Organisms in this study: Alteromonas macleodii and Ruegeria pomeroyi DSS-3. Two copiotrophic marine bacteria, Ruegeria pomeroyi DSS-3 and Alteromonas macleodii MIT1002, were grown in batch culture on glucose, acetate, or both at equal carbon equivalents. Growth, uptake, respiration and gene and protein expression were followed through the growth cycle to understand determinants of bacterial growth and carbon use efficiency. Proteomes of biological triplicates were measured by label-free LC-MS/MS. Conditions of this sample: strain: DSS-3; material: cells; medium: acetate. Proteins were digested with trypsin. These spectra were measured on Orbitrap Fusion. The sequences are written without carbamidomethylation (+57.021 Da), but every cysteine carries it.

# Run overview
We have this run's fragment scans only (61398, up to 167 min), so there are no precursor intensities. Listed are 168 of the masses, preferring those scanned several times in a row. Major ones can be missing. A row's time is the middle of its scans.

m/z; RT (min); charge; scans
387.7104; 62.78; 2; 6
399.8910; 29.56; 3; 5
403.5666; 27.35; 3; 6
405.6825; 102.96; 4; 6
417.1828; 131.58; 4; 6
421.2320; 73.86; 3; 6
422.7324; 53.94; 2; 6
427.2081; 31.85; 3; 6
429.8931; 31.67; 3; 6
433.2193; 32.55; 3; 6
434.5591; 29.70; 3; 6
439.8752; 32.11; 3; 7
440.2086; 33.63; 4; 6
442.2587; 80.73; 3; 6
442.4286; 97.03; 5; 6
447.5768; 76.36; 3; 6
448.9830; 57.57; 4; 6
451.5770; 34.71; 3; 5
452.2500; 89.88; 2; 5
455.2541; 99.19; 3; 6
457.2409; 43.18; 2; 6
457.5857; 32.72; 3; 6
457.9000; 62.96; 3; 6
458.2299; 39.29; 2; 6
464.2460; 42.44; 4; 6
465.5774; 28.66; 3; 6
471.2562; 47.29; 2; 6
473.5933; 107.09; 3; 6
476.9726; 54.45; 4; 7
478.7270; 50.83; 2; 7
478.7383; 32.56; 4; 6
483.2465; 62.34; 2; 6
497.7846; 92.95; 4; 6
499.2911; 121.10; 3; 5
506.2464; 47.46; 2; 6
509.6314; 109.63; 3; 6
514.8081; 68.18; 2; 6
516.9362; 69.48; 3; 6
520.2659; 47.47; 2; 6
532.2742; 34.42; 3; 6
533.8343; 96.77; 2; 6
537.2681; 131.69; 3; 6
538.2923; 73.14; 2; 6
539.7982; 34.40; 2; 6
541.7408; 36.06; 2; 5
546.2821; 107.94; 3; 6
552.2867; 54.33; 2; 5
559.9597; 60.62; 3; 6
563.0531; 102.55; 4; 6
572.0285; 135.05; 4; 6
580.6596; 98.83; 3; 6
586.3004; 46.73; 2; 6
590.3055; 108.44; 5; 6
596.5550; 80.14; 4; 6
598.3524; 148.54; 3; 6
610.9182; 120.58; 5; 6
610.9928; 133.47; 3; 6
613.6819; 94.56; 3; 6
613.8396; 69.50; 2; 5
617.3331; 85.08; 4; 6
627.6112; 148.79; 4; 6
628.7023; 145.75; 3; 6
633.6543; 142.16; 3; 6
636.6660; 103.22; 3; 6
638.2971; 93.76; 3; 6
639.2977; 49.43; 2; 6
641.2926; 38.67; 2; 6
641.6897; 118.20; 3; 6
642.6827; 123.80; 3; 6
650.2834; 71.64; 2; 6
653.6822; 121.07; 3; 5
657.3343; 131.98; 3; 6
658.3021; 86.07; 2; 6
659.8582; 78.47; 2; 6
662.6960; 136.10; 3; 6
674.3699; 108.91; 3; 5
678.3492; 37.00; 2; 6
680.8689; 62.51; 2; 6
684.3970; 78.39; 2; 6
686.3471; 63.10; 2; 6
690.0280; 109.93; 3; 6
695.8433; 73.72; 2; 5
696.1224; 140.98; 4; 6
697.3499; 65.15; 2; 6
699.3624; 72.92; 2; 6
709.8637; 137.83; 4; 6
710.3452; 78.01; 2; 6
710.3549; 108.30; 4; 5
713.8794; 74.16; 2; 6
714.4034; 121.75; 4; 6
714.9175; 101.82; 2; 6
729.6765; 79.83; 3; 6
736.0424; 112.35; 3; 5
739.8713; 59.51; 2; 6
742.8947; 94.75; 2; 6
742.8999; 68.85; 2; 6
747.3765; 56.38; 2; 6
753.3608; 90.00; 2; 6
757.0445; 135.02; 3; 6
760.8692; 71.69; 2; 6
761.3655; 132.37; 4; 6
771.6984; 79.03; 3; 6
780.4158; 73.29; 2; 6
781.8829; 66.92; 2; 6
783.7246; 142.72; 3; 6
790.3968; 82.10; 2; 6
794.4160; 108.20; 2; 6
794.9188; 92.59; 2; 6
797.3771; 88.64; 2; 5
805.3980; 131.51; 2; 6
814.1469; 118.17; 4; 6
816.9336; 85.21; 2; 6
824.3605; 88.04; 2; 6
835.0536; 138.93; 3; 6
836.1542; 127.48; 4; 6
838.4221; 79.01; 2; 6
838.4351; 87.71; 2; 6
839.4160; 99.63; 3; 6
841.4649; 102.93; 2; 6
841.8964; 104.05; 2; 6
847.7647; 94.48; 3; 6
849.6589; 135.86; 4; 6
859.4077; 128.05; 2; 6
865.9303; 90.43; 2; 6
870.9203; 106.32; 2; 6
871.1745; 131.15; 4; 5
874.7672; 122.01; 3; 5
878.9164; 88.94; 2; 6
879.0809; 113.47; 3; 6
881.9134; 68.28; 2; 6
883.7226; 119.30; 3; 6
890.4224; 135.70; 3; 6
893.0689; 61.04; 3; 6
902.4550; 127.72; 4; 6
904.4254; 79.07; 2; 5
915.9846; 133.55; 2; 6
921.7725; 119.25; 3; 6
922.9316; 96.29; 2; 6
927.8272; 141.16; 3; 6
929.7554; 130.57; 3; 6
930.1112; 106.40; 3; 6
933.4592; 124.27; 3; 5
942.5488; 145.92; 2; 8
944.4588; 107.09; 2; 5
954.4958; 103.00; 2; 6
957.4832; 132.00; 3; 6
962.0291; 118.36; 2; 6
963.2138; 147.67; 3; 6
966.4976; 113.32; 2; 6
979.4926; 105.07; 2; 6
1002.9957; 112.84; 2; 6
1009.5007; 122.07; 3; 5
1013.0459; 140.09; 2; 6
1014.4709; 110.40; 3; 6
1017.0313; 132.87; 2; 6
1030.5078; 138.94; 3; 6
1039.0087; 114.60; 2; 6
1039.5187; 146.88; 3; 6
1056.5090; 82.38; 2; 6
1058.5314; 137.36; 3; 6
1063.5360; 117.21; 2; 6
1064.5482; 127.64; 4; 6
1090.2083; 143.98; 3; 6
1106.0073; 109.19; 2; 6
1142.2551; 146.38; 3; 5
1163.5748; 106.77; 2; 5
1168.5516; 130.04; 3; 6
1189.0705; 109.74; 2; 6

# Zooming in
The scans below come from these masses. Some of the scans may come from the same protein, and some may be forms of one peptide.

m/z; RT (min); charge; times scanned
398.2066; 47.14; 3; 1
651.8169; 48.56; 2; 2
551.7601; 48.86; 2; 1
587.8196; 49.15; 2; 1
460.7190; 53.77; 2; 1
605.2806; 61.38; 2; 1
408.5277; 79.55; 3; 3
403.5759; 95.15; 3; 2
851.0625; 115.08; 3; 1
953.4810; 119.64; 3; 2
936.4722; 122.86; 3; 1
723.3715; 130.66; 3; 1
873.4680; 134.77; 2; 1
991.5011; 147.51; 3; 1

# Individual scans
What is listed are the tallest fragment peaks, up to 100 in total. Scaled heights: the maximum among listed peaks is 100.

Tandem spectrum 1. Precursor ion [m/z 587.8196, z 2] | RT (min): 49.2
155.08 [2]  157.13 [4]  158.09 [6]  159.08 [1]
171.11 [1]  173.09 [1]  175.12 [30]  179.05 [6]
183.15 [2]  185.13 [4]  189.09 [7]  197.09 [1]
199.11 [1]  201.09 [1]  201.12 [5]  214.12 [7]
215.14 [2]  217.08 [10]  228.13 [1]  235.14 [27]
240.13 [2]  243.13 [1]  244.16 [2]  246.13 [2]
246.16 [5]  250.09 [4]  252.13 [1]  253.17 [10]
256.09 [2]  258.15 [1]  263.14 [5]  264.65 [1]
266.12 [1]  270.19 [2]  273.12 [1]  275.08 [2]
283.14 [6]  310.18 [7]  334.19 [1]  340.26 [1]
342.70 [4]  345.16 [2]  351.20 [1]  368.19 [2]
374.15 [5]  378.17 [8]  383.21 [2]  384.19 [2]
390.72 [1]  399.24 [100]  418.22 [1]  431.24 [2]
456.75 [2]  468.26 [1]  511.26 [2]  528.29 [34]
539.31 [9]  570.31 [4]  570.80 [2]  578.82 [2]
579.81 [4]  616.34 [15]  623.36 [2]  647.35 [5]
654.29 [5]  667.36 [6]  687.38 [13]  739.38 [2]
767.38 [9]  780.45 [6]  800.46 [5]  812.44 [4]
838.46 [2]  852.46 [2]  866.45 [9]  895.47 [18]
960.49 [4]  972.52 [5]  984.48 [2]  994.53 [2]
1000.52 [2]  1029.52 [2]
What it could be:
- YVDLRPGQAR	99%
From: TPR/sulfotransferase domain protein (SPO2903, Q5LPE5)
Peak labels:
155.08	int PG
158.09	y1-NH3
175.12	y1
235.14	a2
246.16	y2
263.14	b2
264.65	y5++
270.19	int LR
283.14	int PGQ
334.19	y6-NH3++
342.70	y6++
378.17	b3
390.72	y7-NH3++
399.24	y7++
431.24	y4
456.75	y8++
511.26	y5-NH3
528.29	y5
578.82	precursor-H2O++
647.35	b5
667.36	y6-NH3
780.45	y7-NH3
895.47	y8-NH3
1000.52	b9

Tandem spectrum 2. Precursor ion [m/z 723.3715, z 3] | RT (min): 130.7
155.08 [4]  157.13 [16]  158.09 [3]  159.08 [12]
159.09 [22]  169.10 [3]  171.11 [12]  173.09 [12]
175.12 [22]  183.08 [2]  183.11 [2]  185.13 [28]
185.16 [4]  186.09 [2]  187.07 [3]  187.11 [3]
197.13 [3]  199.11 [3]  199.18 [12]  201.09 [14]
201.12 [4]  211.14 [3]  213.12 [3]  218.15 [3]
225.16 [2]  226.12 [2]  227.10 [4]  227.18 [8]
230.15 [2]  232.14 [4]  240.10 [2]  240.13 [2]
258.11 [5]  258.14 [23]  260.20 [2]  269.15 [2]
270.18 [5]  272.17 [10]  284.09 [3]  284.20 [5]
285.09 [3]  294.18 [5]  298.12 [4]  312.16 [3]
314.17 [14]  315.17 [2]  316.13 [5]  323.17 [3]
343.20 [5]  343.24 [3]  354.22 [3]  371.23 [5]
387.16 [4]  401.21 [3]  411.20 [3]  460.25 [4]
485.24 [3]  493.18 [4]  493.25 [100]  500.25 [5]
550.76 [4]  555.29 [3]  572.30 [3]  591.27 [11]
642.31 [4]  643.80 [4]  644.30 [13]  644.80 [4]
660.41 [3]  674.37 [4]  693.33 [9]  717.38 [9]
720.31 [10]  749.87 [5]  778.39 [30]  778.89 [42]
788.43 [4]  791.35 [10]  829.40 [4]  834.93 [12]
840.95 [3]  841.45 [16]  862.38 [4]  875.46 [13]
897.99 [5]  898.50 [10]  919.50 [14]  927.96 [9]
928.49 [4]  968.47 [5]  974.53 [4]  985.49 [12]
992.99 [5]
What it could be:
- LAEWLGLVWDPEMARPER	99%
From: TPR/sulfotransferase domain protein (SPO2903, Q5LPE5)
Peak labels:
157.13	a2
158.09	y1-NH3
159.09	imm W
171.11	int LG
173.09	int AE-CO
175.12	y1
183.08	int AE-H2O
185.13	b2
199.11	int PE-CO
201.09	int AE
227.10	int PE
270.18	int GLV
284.20	int LGL
298.12	int EW-H2O
314.17	b3
316.13	int EW
387.16	int AEW
401.21	y3
493.25	y8++
500.25	b4
550.76	y9++
643.80	y10++
693.33	y11++
749.87	y12++
778.39	y13++
778.89	y13++ isotope
834.93	y14++
927.96	y15++
968.47	y8-NH3
985.49	y8

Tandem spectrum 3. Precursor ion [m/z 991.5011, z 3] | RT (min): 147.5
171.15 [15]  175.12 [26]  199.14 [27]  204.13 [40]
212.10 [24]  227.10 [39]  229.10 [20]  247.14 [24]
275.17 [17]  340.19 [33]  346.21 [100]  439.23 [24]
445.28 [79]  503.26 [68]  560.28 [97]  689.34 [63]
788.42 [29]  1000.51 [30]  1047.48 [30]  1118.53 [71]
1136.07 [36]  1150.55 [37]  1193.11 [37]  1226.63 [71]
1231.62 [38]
What it could be:
- VVFVVDEPNVQVMDGIIAMVQEGPMAGK	90%
From: Lipoprotein (SPO2343, Q5LQY9)
Peak labels:
171.15	a2
199.14	b2
204.13	y2
212.10	int PN
227.10	int EP
229.10	int PM
247.14	int VF
275.17	y3
346.21	b3
445.28	b4
503.26	y5
560.28	y6
788.42	b7
1047.48	y10
1118.53	y11
1226.63	b11
1231.62	y12

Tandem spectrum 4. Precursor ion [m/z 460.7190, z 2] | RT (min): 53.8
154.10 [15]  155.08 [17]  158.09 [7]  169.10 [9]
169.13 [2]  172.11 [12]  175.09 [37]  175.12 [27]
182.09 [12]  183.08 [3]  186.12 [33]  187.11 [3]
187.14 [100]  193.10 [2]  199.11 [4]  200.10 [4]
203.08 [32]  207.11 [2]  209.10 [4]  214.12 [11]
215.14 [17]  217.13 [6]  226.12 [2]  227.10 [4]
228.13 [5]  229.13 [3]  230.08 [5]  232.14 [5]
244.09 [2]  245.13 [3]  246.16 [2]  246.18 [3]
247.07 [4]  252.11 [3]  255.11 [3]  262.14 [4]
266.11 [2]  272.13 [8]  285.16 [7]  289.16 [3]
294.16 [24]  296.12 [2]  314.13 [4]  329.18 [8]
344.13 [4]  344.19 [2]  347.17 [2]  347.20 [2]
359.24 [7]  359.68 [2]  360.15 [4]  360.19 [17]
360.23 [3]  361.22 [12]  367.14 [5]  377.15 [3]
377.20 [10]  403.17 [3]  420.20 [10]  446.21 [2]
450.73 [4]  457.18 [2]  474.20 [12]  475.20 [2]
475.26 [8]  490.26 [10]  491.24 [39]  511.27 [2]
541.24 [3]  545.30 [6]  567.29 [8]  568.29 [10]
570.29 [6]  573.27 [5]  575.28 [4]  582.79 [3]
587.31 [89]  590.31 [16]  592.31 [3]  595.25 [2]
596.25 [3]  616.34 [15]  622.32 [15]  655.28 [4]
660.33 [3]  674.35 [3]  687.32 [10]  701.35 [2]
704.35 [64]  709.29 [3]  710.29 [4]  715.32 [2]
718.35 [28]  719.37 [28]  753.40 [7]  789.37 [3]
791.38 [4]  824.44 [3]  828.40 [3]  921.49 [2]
What it could be:
- AMMPESVR	99%
From: Queuine tRNA-ribosyltransferase (tgt, Q5LQ80)
Peak labels:
158.09	y1-NH3
175.09	a2
175.12	y1
203.08	b2
285.16	y5-H2O++
294.16	y5++
296.12	int PES-H2O
314.13	int PES
344.19	y3-NH3
359.68	y6++
361.22	y3
490.26	y4
570.29	y5-NH3
587.31	y5
718.35	y6

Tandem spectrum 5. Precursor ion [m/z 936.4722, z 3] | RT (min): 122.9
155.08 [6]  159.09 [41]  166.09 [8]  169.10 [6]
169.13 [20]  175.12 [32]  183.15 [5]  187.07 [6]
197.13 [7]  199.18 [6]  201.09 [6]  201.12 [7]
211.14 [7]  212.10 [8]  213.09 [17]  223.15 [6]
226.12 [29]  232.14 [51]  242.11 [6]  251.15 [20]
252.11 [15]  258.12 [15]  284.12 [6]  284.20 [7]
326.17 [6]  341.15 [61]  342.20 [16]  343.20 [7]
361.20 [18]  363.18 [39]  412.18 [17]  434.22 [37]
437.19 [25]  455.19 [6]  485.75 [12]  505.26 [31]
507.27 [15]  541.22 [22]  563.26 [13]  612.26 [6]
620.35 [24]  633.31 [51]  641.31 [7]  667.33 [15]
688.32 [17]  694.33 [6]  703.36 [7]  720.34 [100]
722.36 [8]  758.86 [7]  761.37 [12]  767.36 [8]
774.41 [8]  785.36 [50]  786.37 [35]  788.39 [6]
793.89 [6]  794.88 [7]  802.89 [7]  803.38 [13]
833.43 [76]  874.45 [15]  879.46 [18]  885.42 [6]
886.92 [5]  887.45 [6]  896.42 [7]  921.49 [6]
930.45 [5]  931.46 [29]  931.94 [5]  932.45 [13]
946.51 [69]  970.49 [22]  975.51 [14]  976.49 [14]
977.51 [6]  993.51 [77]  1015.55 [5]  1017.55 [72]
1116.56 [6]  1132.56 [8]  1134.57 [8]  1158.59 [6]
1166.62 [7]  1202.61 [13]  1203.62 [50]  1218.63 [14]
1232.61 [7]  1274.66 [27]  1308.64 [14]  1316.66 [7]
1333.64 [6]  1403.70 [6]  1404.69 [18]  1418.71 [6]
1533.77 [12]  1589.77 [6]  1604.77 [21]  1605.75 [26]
What it could be:
- HLQQLTGTNPQDAEAWALLSQAAMGR	90%
From: TPR/sulfotransferase domain protein (SPO2903, Q5LPE5)
Peak labels:
159.09	imm W
175.12	y1
187.07	int DA
201.09	int AE
201.12	int LS
212.10	int NP
223.15	a2
226.12	int PQ
232.14	y2
251.15	b2
258.12	int AW
341.15	int PQD
343.20	int QLT
361.20	b6++
363.18	y3
412.18	int PQDA
434.22	y4
455.19	int NPQD
505.26	y5
507.27	b4
541.22	int PQDAE
612.26	int PQDAEA
620.35	b5
633.31	y6
667.33	b12++
694.33	b13-NH3++
720.34	y7
758.86	b14-NH3++
767.36	b14++
786.37	y15-H2O++
793.89	b15-H2O++
802.89	b15++
803.38	b15++ isotope
833.43	y8
879.46	b8
886.92	b16-H2O++
930.45	precursor-H2O+++
946.51	y9
975.51	b9-H2O
976.49	b9-NH3
993.51	b9
1017.55	y10
1203.62	y11
1218.63	b11
1274.66	y12
1308.64	b25-NH3++
1333.64	b12
1403.70	y13
1404.69	b13
1589.77	y15
1604.77	b15

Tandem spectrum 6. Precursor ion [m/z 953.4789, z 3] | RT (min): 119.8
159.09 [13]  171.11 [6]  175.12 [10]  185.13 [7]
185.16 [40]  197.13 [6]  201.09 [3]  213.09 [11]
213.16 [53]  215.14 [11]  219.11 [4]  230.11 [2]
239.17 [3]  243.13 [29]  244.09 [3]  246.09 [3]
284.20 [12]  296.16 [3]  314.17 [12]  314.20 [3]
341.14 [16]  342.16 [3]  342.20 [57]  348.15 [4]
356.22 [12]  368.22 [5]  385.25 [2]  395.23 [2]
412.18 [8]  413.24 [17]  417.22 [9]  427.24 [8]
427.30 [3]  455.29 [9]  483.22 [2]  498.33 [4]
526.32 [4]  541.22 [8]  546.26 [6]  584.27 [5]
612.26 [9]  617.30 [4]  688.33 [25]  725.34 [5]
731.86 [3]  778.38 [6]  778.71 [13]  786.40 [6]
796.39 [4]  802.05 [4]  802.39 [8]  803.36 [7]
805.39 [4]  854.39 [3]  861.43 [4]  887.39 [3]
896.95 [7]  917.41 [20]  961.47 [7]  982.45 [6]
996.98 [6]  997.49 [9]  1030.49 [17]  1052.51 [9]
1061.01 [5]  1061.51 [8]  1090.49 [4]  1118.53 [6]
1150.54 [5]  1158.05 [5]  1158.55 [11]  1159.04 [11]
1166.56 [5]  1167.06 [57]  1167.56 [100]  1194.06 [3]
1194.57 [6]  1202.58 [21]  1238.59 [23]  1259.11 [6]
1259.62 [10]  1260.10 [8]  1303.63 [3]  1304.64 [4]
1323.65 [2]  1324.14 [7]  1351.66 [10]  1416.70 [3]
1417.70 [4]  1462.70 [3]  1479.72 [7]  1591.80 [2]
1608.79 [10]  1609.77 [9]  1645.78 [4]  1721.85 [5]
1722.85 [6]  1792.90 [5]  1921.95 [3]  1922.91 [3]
What it could be:
- VLEIAPDQAEALEQLAHLNDAAENQR	99%
From: TPR/sulfotransferase domain protein (SPO2903, Q5LPE5)
Peak labels:
175.12	y1
185.13	int IA
185.16	a2
201.09	int AE
213.09	int PD
213.16	b2
215.14	int LE-CO
243.13	int LE
244.09	int DQ
296.16	int EIA-H2O
314.17	int EIA
314.20	a3
341.14	int PDQ
342.20	b3
356.22	int LEI
412.18	int APDQ
417.22	y3
455.29	b4
498.33	a5
526.32	b5
541.22	int PDQAE
546.26	y4
584.27	y10++
612.26	int PDQAEA
617.30	y5
688.33	y6
731.86	y13-NH3++
796.39	y14-NH3++
803.36	y7
861.43	y15++
896.95	y16++
917.41	y8
961.47	y17++
996.98	y18++
1030.49	y9
1052.51	y19-NH3++
1061.01	y19++
1061.51	y19++ isotope
1118.53	y20++
1150.54	y10-NH3
1158.05	y21-H2O++
1158.55	y21-NH3++
1167.06	y21++
1167.56	y10
1194.06	y22-NH3++
1194.57	y22-NH3++ isotope
1202.58	y22++
1238.59	y11
1259.11	y23++
1259.62	y23++ isotope
1323.65	y24++
1351.66	y12
1462.70	y13-NH3
1479.72	y13
1608.79	y14
1721.85	y15
1722.85	y15 isotope
1792.90	y16
1921.95	y17

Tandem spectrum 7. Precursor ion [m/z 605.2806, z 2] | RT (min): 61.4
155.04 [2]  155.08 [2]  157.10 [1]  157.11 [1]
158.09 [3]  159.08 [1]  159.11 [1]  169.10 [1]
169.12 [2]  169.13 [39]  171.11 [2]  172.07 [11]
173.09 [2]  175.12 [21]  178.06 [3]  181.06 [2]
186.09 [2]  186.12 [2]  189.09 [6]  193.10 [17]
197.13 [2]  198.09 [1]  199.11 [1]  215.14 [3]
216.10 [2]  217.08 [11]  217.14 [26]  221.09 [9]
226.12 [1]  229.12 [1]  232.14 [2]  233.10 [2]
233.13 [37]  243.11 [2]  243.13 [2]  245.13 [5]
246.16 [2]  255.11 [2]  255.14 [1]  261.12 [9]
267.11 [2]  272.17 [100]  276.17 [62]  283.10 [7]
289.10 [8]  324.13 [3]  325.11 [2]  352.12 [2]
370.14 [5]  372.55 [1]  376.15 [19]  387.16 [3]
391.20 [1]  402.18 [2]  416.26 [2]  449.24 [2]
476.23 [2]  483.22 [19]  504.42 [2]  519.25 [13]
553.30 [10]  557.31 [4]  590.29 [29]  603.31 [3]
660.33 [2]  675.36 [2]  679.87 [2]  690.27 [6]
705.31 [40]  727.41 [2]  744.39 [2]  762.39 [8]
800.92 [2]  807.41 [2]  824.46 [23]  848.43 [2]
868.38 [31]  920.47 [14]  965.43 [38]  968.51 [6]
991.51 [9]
What it could be:
- LMPYDAGADTR	99%
From: TPR/sulfotransferase domain protein (SPO2903, Q5LPE5)
Peak labels:
157.11	y1-H2O
158.09	y1-NH3
175.12	y1
217.14	a2
245.13	b2
276.17	y2
376.15	int PYD
391.20	y3
483.22	y9++
519.25	y5
590.29	y6
705.31	y7
868.38	y8
965.43	y9

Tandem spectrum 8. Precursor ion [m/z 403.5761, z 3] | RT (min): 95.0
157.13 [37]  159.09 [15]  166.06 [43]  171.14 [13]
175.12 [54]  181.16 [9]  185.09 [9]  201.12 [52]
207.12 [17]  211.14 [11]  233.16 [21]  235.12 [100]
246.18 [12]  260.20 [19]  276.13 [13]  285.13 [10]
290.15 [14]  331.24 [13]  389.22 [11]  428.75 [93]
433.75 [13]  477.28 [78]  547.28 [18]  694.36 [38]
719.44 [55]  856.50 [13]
What it could be:
- AALPHFQLALK	99%
From: TPR/sulfotransferase domain protein (SPO2903, Q5LPE5)
Peak labels:
260.20	y2
331.24	y3
389.22	int FQL
428.75	y7++
477.28	y8++
694.36	int PHFQLA
719.44	y6
856.50	y7

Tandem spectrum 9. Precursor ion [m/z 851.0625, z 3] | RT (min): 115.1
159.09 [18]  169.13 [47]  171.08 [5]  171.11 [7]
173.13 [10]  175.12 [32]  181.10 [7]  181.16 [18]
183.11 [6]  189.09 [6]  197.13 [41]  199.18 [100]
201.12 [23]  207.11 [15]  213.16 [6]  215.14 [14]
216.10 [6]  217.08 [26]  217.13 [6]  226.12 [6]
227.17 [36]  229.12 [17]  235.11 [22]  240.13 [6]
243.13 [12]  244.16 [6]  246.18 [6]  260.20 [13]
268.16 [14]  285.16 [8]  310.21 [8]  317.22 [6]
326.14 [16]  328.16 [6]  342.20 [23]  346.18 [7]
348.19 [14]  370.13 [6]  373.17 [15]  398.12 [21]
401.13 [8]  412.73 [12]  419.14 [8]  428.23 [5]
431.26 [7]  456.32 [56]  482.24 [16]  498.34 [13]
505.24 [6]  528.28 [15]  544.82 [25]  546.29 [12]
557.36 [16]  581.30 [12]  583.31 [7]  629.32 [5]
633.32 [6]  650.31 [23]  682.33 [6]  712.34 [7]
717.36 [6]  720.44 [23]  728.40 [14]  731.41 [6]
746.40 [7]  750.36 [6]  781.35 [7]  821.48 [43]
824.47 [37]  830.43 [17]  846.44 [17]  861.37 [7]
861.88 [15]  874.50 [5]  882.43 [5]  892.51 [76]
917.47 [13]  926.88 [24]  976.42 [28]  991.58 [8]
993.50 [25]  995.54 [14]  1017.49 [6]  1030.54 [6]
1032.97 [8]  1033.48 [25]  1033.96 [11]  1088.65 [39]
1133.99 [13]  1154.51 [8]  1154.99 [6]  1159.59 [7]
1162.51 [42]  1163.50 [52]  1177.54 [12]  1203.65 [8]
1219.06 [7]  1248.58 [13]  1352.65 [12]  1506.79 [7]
What it could be:
- LLGSDIVMCFDECPALPADRDR selected as M+1	90%
From: Queuine tRNA-ribosyltransferase (tgt, Q5LQ80)
Peak labels:
175.12	y1
199.18	a2
227.17	b2
373.17	int LGSD
428.23	y3-H2O
650.31	y11++
712.34	y6-NH3
781.35	y13++
861.37	y14++
861.88	y14++ isotope
926.88	y15++
976.42	y16++
993.50	y9-NH3
1032.97	y17++
1033.48	y17++ isotope
1133.99	y19++
1162.51	y20++
1219.06	y21++

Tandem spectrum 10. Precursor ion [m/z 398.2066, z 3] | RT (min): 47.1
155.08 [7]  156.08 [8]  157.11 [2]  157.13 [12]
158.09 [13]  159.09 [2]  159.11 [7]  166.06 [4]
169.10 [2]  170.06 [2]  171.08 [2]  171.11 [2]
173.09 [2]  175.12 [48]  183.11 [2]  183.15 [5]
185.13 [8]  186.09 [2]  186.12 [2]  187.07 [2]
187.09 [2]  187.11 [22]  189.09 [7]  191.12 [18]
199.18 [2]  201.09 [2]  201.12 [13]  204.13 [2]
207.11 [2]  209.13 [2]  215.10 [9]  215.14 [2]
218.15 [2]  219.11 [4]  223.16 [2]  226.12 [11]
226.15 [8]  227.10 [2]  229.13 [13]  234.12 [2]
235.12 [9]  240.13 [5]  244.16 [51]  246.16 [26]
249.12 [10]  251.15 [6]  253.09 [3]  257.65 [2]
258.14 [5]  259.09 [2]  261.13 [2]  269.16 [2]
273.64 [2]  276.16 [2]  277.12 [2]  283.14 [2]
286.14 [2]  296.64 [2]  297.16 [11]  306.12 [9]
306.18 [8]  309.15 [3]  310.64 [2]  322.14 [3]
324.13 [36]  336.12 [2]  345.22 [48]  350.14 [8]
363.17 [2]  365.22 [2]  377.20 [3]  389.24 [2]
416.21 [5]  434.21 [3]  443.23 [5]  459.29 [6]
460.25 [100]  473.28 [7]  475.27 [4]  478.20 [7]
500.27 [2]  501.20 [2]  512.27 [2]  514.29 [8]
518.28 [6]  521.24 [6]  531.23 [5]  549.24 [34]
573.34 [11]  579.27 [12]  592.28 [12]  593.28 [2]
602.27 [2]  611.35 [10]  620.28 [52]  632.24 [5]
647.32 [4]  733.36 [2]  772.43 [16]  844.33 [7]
What it could be:
- ADHPGAAIDVAR	99%
From: TPR/sulfotransferase domain protein (SPO2903, Q5LPE5)
Peak labels:
155.08	int PG
157.11	y1-H2O
157.13	int AI-CO
158.09	y1-NH3
171.11	int VA
175.12	y1
185.13	int AI
187.07	b2
187.11	int DV-CO
215.10	int DV
226.12	int PGA
229.13	y2-NH3
235.12	int HP
246.16	y2
253.09	int DH
297.16	int PGAA
306.12	b3-H2O
310.64	b7++
324.13	b3
345.22	y3
350.14	int DHP
363.17	int HPGA
443.23	y4-NH3
460.25	y4
478.20	b5
521.24	a6
531.23	b6-H2O
549.24	b6
573.34	y5
592.28	a7
602.27	b7-H2O
620.28	b7
733.36	b8
772.43	y8

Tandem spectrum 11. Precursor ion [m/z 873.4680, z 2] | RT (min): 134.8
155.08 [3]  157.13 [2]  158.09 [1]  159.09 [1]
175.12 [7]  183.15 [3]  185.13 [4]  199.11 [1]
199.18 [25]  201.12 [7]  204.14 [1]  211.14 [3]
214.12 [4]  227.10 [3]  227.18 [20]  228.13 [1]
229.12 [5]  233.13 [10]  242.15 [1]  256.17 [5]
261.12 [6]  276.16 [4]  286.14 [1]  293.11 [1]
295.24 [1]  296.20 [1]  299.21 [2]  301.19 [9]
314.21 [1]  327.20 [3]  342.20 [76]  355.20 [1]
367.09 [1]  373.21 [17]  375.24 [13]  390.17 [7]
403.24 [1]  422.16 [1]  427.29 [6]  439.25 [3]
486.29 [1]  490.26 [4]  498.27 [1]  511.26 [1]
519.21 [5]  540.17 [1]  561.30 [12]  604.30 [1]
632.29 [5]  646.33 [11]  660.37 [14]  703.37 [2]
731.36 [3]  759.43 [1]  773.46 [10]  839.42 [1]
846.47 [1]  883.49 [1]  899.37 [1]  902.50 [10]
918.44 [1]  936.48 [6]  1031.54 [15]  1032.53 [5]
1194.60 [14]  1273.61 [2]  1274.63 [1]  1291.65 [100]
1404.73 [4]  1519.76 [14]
What it could be:
- ILDLPYEELVADVTR	99%
From: TPR/sulfotransferase domain protein (SPO2903, Q5LPE5)
Peak labels:
158.09	y1-NH3
175.12	y1
183.15	int LP-CO
199.18	a2
201.12	int VT
211.14	int LP
227.18	b2
229.12	int LD
233.13	int PY-CO
261.12	int PY
276.16	y2
286.14	int VAD
293.11	int YE
314.21	a3
342.20	b3
375.24	y3
390.17	int PYE
422.16	int YEE
439.25	int LDLP
490.26	y4
519.21	int PYEE
561.30	y5
632.29	int PYEEL
646.33	y11++
660.37	y6
731.36	int PYEELV
773.46	y7
902.50	y8
1031.54	y9
1194.60	y10
1274.63	y11-NH3
1291.65	y11
1404.73	y12
1519.76	y13

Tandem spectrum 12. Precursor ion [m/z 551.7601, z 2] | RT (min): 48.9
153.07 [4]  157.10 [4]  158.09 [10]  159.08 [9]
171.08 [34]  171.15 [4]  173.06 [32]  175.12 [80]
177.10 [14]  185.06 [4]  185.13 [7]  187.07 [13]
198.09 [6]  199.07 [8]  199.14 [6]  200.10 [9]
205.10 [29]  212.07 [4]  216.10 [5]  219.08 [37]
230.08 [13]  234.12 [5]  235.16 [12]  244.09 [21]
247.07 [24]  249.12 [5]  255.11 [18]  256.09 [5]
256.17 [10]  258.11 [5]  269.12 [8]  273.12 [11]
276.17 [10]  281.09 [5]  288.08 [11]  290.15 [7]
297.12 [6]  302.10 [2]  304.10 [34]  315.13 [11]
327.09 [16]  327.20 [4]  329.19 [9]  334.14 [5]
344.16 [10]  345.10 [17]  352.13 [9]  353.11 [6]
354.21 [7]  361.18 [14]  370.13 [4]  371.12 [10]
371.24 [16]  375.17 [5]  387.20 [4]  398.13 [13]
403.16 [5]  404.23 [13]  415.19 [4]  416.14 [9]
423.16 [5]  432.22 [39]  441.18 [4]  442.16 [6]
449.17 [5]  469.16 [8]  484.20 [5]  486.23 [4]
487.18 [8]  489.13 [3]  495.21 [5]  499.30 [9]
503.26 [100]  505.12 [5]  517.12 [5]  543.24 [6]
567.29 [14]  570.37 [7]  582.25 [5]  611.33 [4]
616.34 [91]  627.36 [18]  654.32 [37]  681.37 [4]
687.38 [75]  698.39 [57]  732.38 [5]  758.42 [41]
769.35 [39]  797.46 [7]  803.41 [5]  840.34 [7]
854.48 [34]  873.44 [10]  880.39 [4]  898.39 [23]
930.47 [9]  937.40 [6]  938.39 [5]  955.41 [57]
What it could be:
- GDGDAALAAADR	99%
From: TPR/sulfotransferase domain protein (SPO2903, Q5LPE5)
Peak labels:
158.09	y1-NH3
159.08	int DA-CO
173.06	b2
175.12	y1
185.13	int AL
187.07	int DA
212.07	b3-H2O
230.08	b3
244.09	int GDA
256.17	int AAL
258.11	int DAA
273.12	y2-NH3
288.08	int DGD
290.15	y2
315.13	int GDAA
327.09	b4-H2O
327.20	int AALA
344.16	y3-NH3
345.10	b4
361.18	y3
398.13	b5-H2O
415.19	y4-NH3
416.14	b5
432.22	y4
486.23	y5-NH3
487.18	b6
503.26	y5
582.25	b7-H2O
616.34	y6
687.38	y7
758.42	y8
873.44	y9
930.47	y10
Probably co-isolated: FGEDSYQTR, 2+, precursor 551.74. Ions: b2 205.10, y2 276.17, b3 334.14, y3 404.23, b4 449.17, y4 567.29, y5 654.32, y6 769.35, y7 898.39, y8 955.41

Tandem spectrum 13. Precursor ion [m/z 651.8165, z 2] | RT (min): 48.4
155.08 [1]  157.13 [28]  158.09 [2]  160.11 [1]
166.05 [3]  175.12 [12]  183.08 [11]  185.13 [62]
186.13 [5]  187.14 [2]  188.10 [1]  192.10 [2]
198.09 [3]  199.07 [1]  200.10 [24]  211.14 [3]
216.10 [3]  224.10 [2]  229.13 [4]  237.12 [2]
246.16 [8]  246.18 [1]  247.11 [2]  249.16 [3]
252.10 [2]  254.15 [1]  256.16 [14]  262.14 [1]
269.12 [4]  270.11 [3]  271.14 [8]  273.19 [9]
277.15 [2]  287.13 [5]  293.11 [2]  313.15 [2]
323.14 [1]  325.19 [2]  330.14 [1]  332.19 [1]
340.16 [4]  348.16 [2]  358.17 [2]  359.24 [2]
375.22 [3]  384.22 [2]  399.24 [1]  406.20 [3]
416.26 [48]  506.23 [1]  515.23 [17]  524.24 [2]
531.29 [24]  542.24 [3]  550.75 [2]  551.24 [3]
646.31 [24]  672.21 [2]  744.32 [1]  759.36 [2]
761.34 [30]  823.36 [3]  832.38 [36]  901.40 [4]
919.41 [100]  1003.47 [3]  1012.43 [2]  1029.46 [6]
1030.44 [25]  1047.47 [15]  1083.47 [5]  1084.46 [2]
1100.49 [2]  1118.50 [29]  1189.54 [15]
What it could be:
- IAAQSADDDGLAR	99%
From: TPR/sulfotransferase domain protein (SPO2903, Q5LPE5)
Peak labels:
157.13	a2
158.09	y1-NH3
175.12	y1
185.13	b2
186.13	b2 isotope
188.10	int QS-CO
198.09	int QS-H2O
200.10	int AQ
216.10	int QS
229.13	y2-NH3
246.16	y2
256.16	b3
269.12	int AQS-H2O
271.14	int AAQ
287.13	int AQS
358.17	int AAQS
359.24	y3
384.22	b4
399.24	y4-NH3
416.26	y4
515.23	y10-H2O++
524.24	y10++
531.29	y5
550.75	y11-H2O++
551.24	y11-NH3++
646.31	y6
744.32	y7-NH3
761.34	y7
832.38	y8
901.40	y9-H2O
919.41	y9
1029.46	y10-H2O
1030.44	y10-NH3
1047.47	y10
1100.49	y11-H2O
1118.50	y11
1189.54	y12

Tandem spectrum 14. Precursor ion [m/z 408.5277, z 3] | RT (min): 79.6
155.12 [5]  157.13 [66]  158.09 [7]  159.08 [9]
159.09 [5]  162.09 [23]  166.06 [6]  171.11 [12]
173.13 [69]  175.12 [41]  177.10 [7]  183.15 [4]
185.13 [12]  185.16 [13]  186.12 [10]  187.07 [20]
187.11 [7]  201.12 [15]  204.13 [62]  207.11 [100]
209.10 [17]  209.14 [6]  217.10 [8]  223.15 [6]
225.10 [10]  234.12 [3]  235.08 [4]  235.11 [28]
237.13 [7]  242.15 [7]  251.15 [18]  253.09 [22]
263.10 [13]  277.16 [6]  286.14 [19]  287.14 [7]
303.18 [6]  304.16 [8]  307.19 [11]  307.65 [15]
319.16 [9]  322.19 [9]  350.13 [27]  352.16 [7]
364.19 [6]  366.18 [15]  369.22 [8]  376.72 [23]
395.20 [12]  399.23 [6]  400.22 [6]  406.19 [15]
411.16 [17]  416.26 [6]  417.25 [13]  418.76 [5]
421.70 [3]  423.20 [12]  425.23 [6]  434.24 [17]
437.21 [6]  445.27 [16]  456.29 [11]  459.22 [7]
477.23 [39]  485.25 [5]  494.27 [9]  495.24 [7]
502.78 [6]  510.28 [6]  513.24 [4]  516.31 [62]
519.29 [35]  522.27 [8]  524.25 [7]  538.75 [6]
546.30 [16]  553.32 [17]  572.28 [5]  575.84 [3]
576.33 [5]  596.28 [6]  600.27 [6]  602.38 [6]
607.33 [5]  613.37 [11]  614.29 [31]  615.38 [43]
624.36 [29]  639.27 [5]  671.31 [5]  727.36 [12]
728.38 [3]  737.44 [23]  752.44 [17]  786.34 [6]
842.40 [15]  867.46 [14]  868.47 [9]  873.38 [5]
What it could be:
- FSFDLHASDGK	99%
From: Queuine tRNA-ribosyltransferase (tgt, Q5LQ80)
Peak labels:
186.12	y2-H2O
187.11	y2-NH3
204.13	y2
207.11	a2
217.10	b2-H2O
235.11	b2
307.65	y6++
319.16	y3
322.19	int LHA
350.13	int SFD
364.19	y7++
366.18	int DLH
406.19	y4
411.16	int HASD
421.70	y8++
437.21	int DLHA
459.22	y5-H2O
477.23	y5
495.24	y9++
513.24	int FDLH
538.75	y10++
596.28	y6-H2O
614.29	y6
727.36	y7
842.40	y8
Probably co-isolated: ALGIDHVVLER, 3+, precursor 407.90. Ions: y1 175.12, b2 185.13, b3 242.15, y2 304.16, y3 417.25, y4 516.31, y5 615.38, y6 752.44

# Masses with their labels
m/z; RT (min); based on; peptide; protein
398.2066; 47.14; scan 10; ADHPGAAIDVAR; TPR/sulfotransferase domain protein (Q5LPE5)
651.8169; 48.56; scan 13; IAAQSADDDGLAR; TPR/sulfotransferase domain protein (Q5LPE5)
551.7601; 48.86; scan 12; GDGDAALAAADR; TPR/sulfotransferase domain protein (Q5LPE5)
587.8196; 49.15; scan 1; YVDLRPGQAR; TPR/sulfotransferase domain protein (Q5LPE5)
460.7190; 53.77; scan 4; AMMPESVR; tgt
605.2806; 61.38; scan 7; LMPYDAGADTR; TPR/sulfotransferase domain protein (Q5LPE5)
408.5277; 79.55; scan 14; FSFDLHASDGK; tgt
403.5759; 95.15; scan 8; AALPHFQLALK; TPR/sulfotransferase domain protein (Q5LPE5)
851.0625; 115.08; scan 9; LLGSDIVMCFDECPALPADRDR selected as M+1; tgt
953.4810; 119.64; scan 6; VLEIAPDQAEALEQLAHLNDAAENQR; TPR/sulfotransferase domain protein (Q5LPE5)
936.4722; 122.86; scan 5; HLQQLTGTNPQDAEAWALLSQAAMGR; TPR/sulfotransferase domain protein (Q5LPE5)
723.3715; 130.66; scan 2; LAEWLGLVWDPEMARPER; TPR/sulfotransferase domain protein (Q5LPE5)
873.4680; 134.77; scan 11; ILDLPYEELVADVTR; TPR/sulfotransferase domain protein (Q5LPE5)
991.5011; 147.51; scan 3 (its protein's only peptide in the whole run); VVFVVDEPNVQVMDGIIAMVQEGPMAGK; Lipoprotein (Q5LQY9) (rests on one peptide)

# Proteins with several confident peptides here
- Scans 1, 2, 5, 6, 7, 8, 10, 11, 12 and 13: 10 peptides of TPR/sulfotransferase domain protein (SPO2903, Q5LPE5). These scans cover residues 53-63, 91-138, 184-195, 231-256, 285-297, 309-319, 494-508 and 513-530 of its 582 residues.
- Scans 4, 9 and 14: 3 peptides of Queuine tRNA-ribosyltransferase (tgt, Q5LQ80). These scans cover residues 5-15, 44-51 and 137-158 of its 376 residues.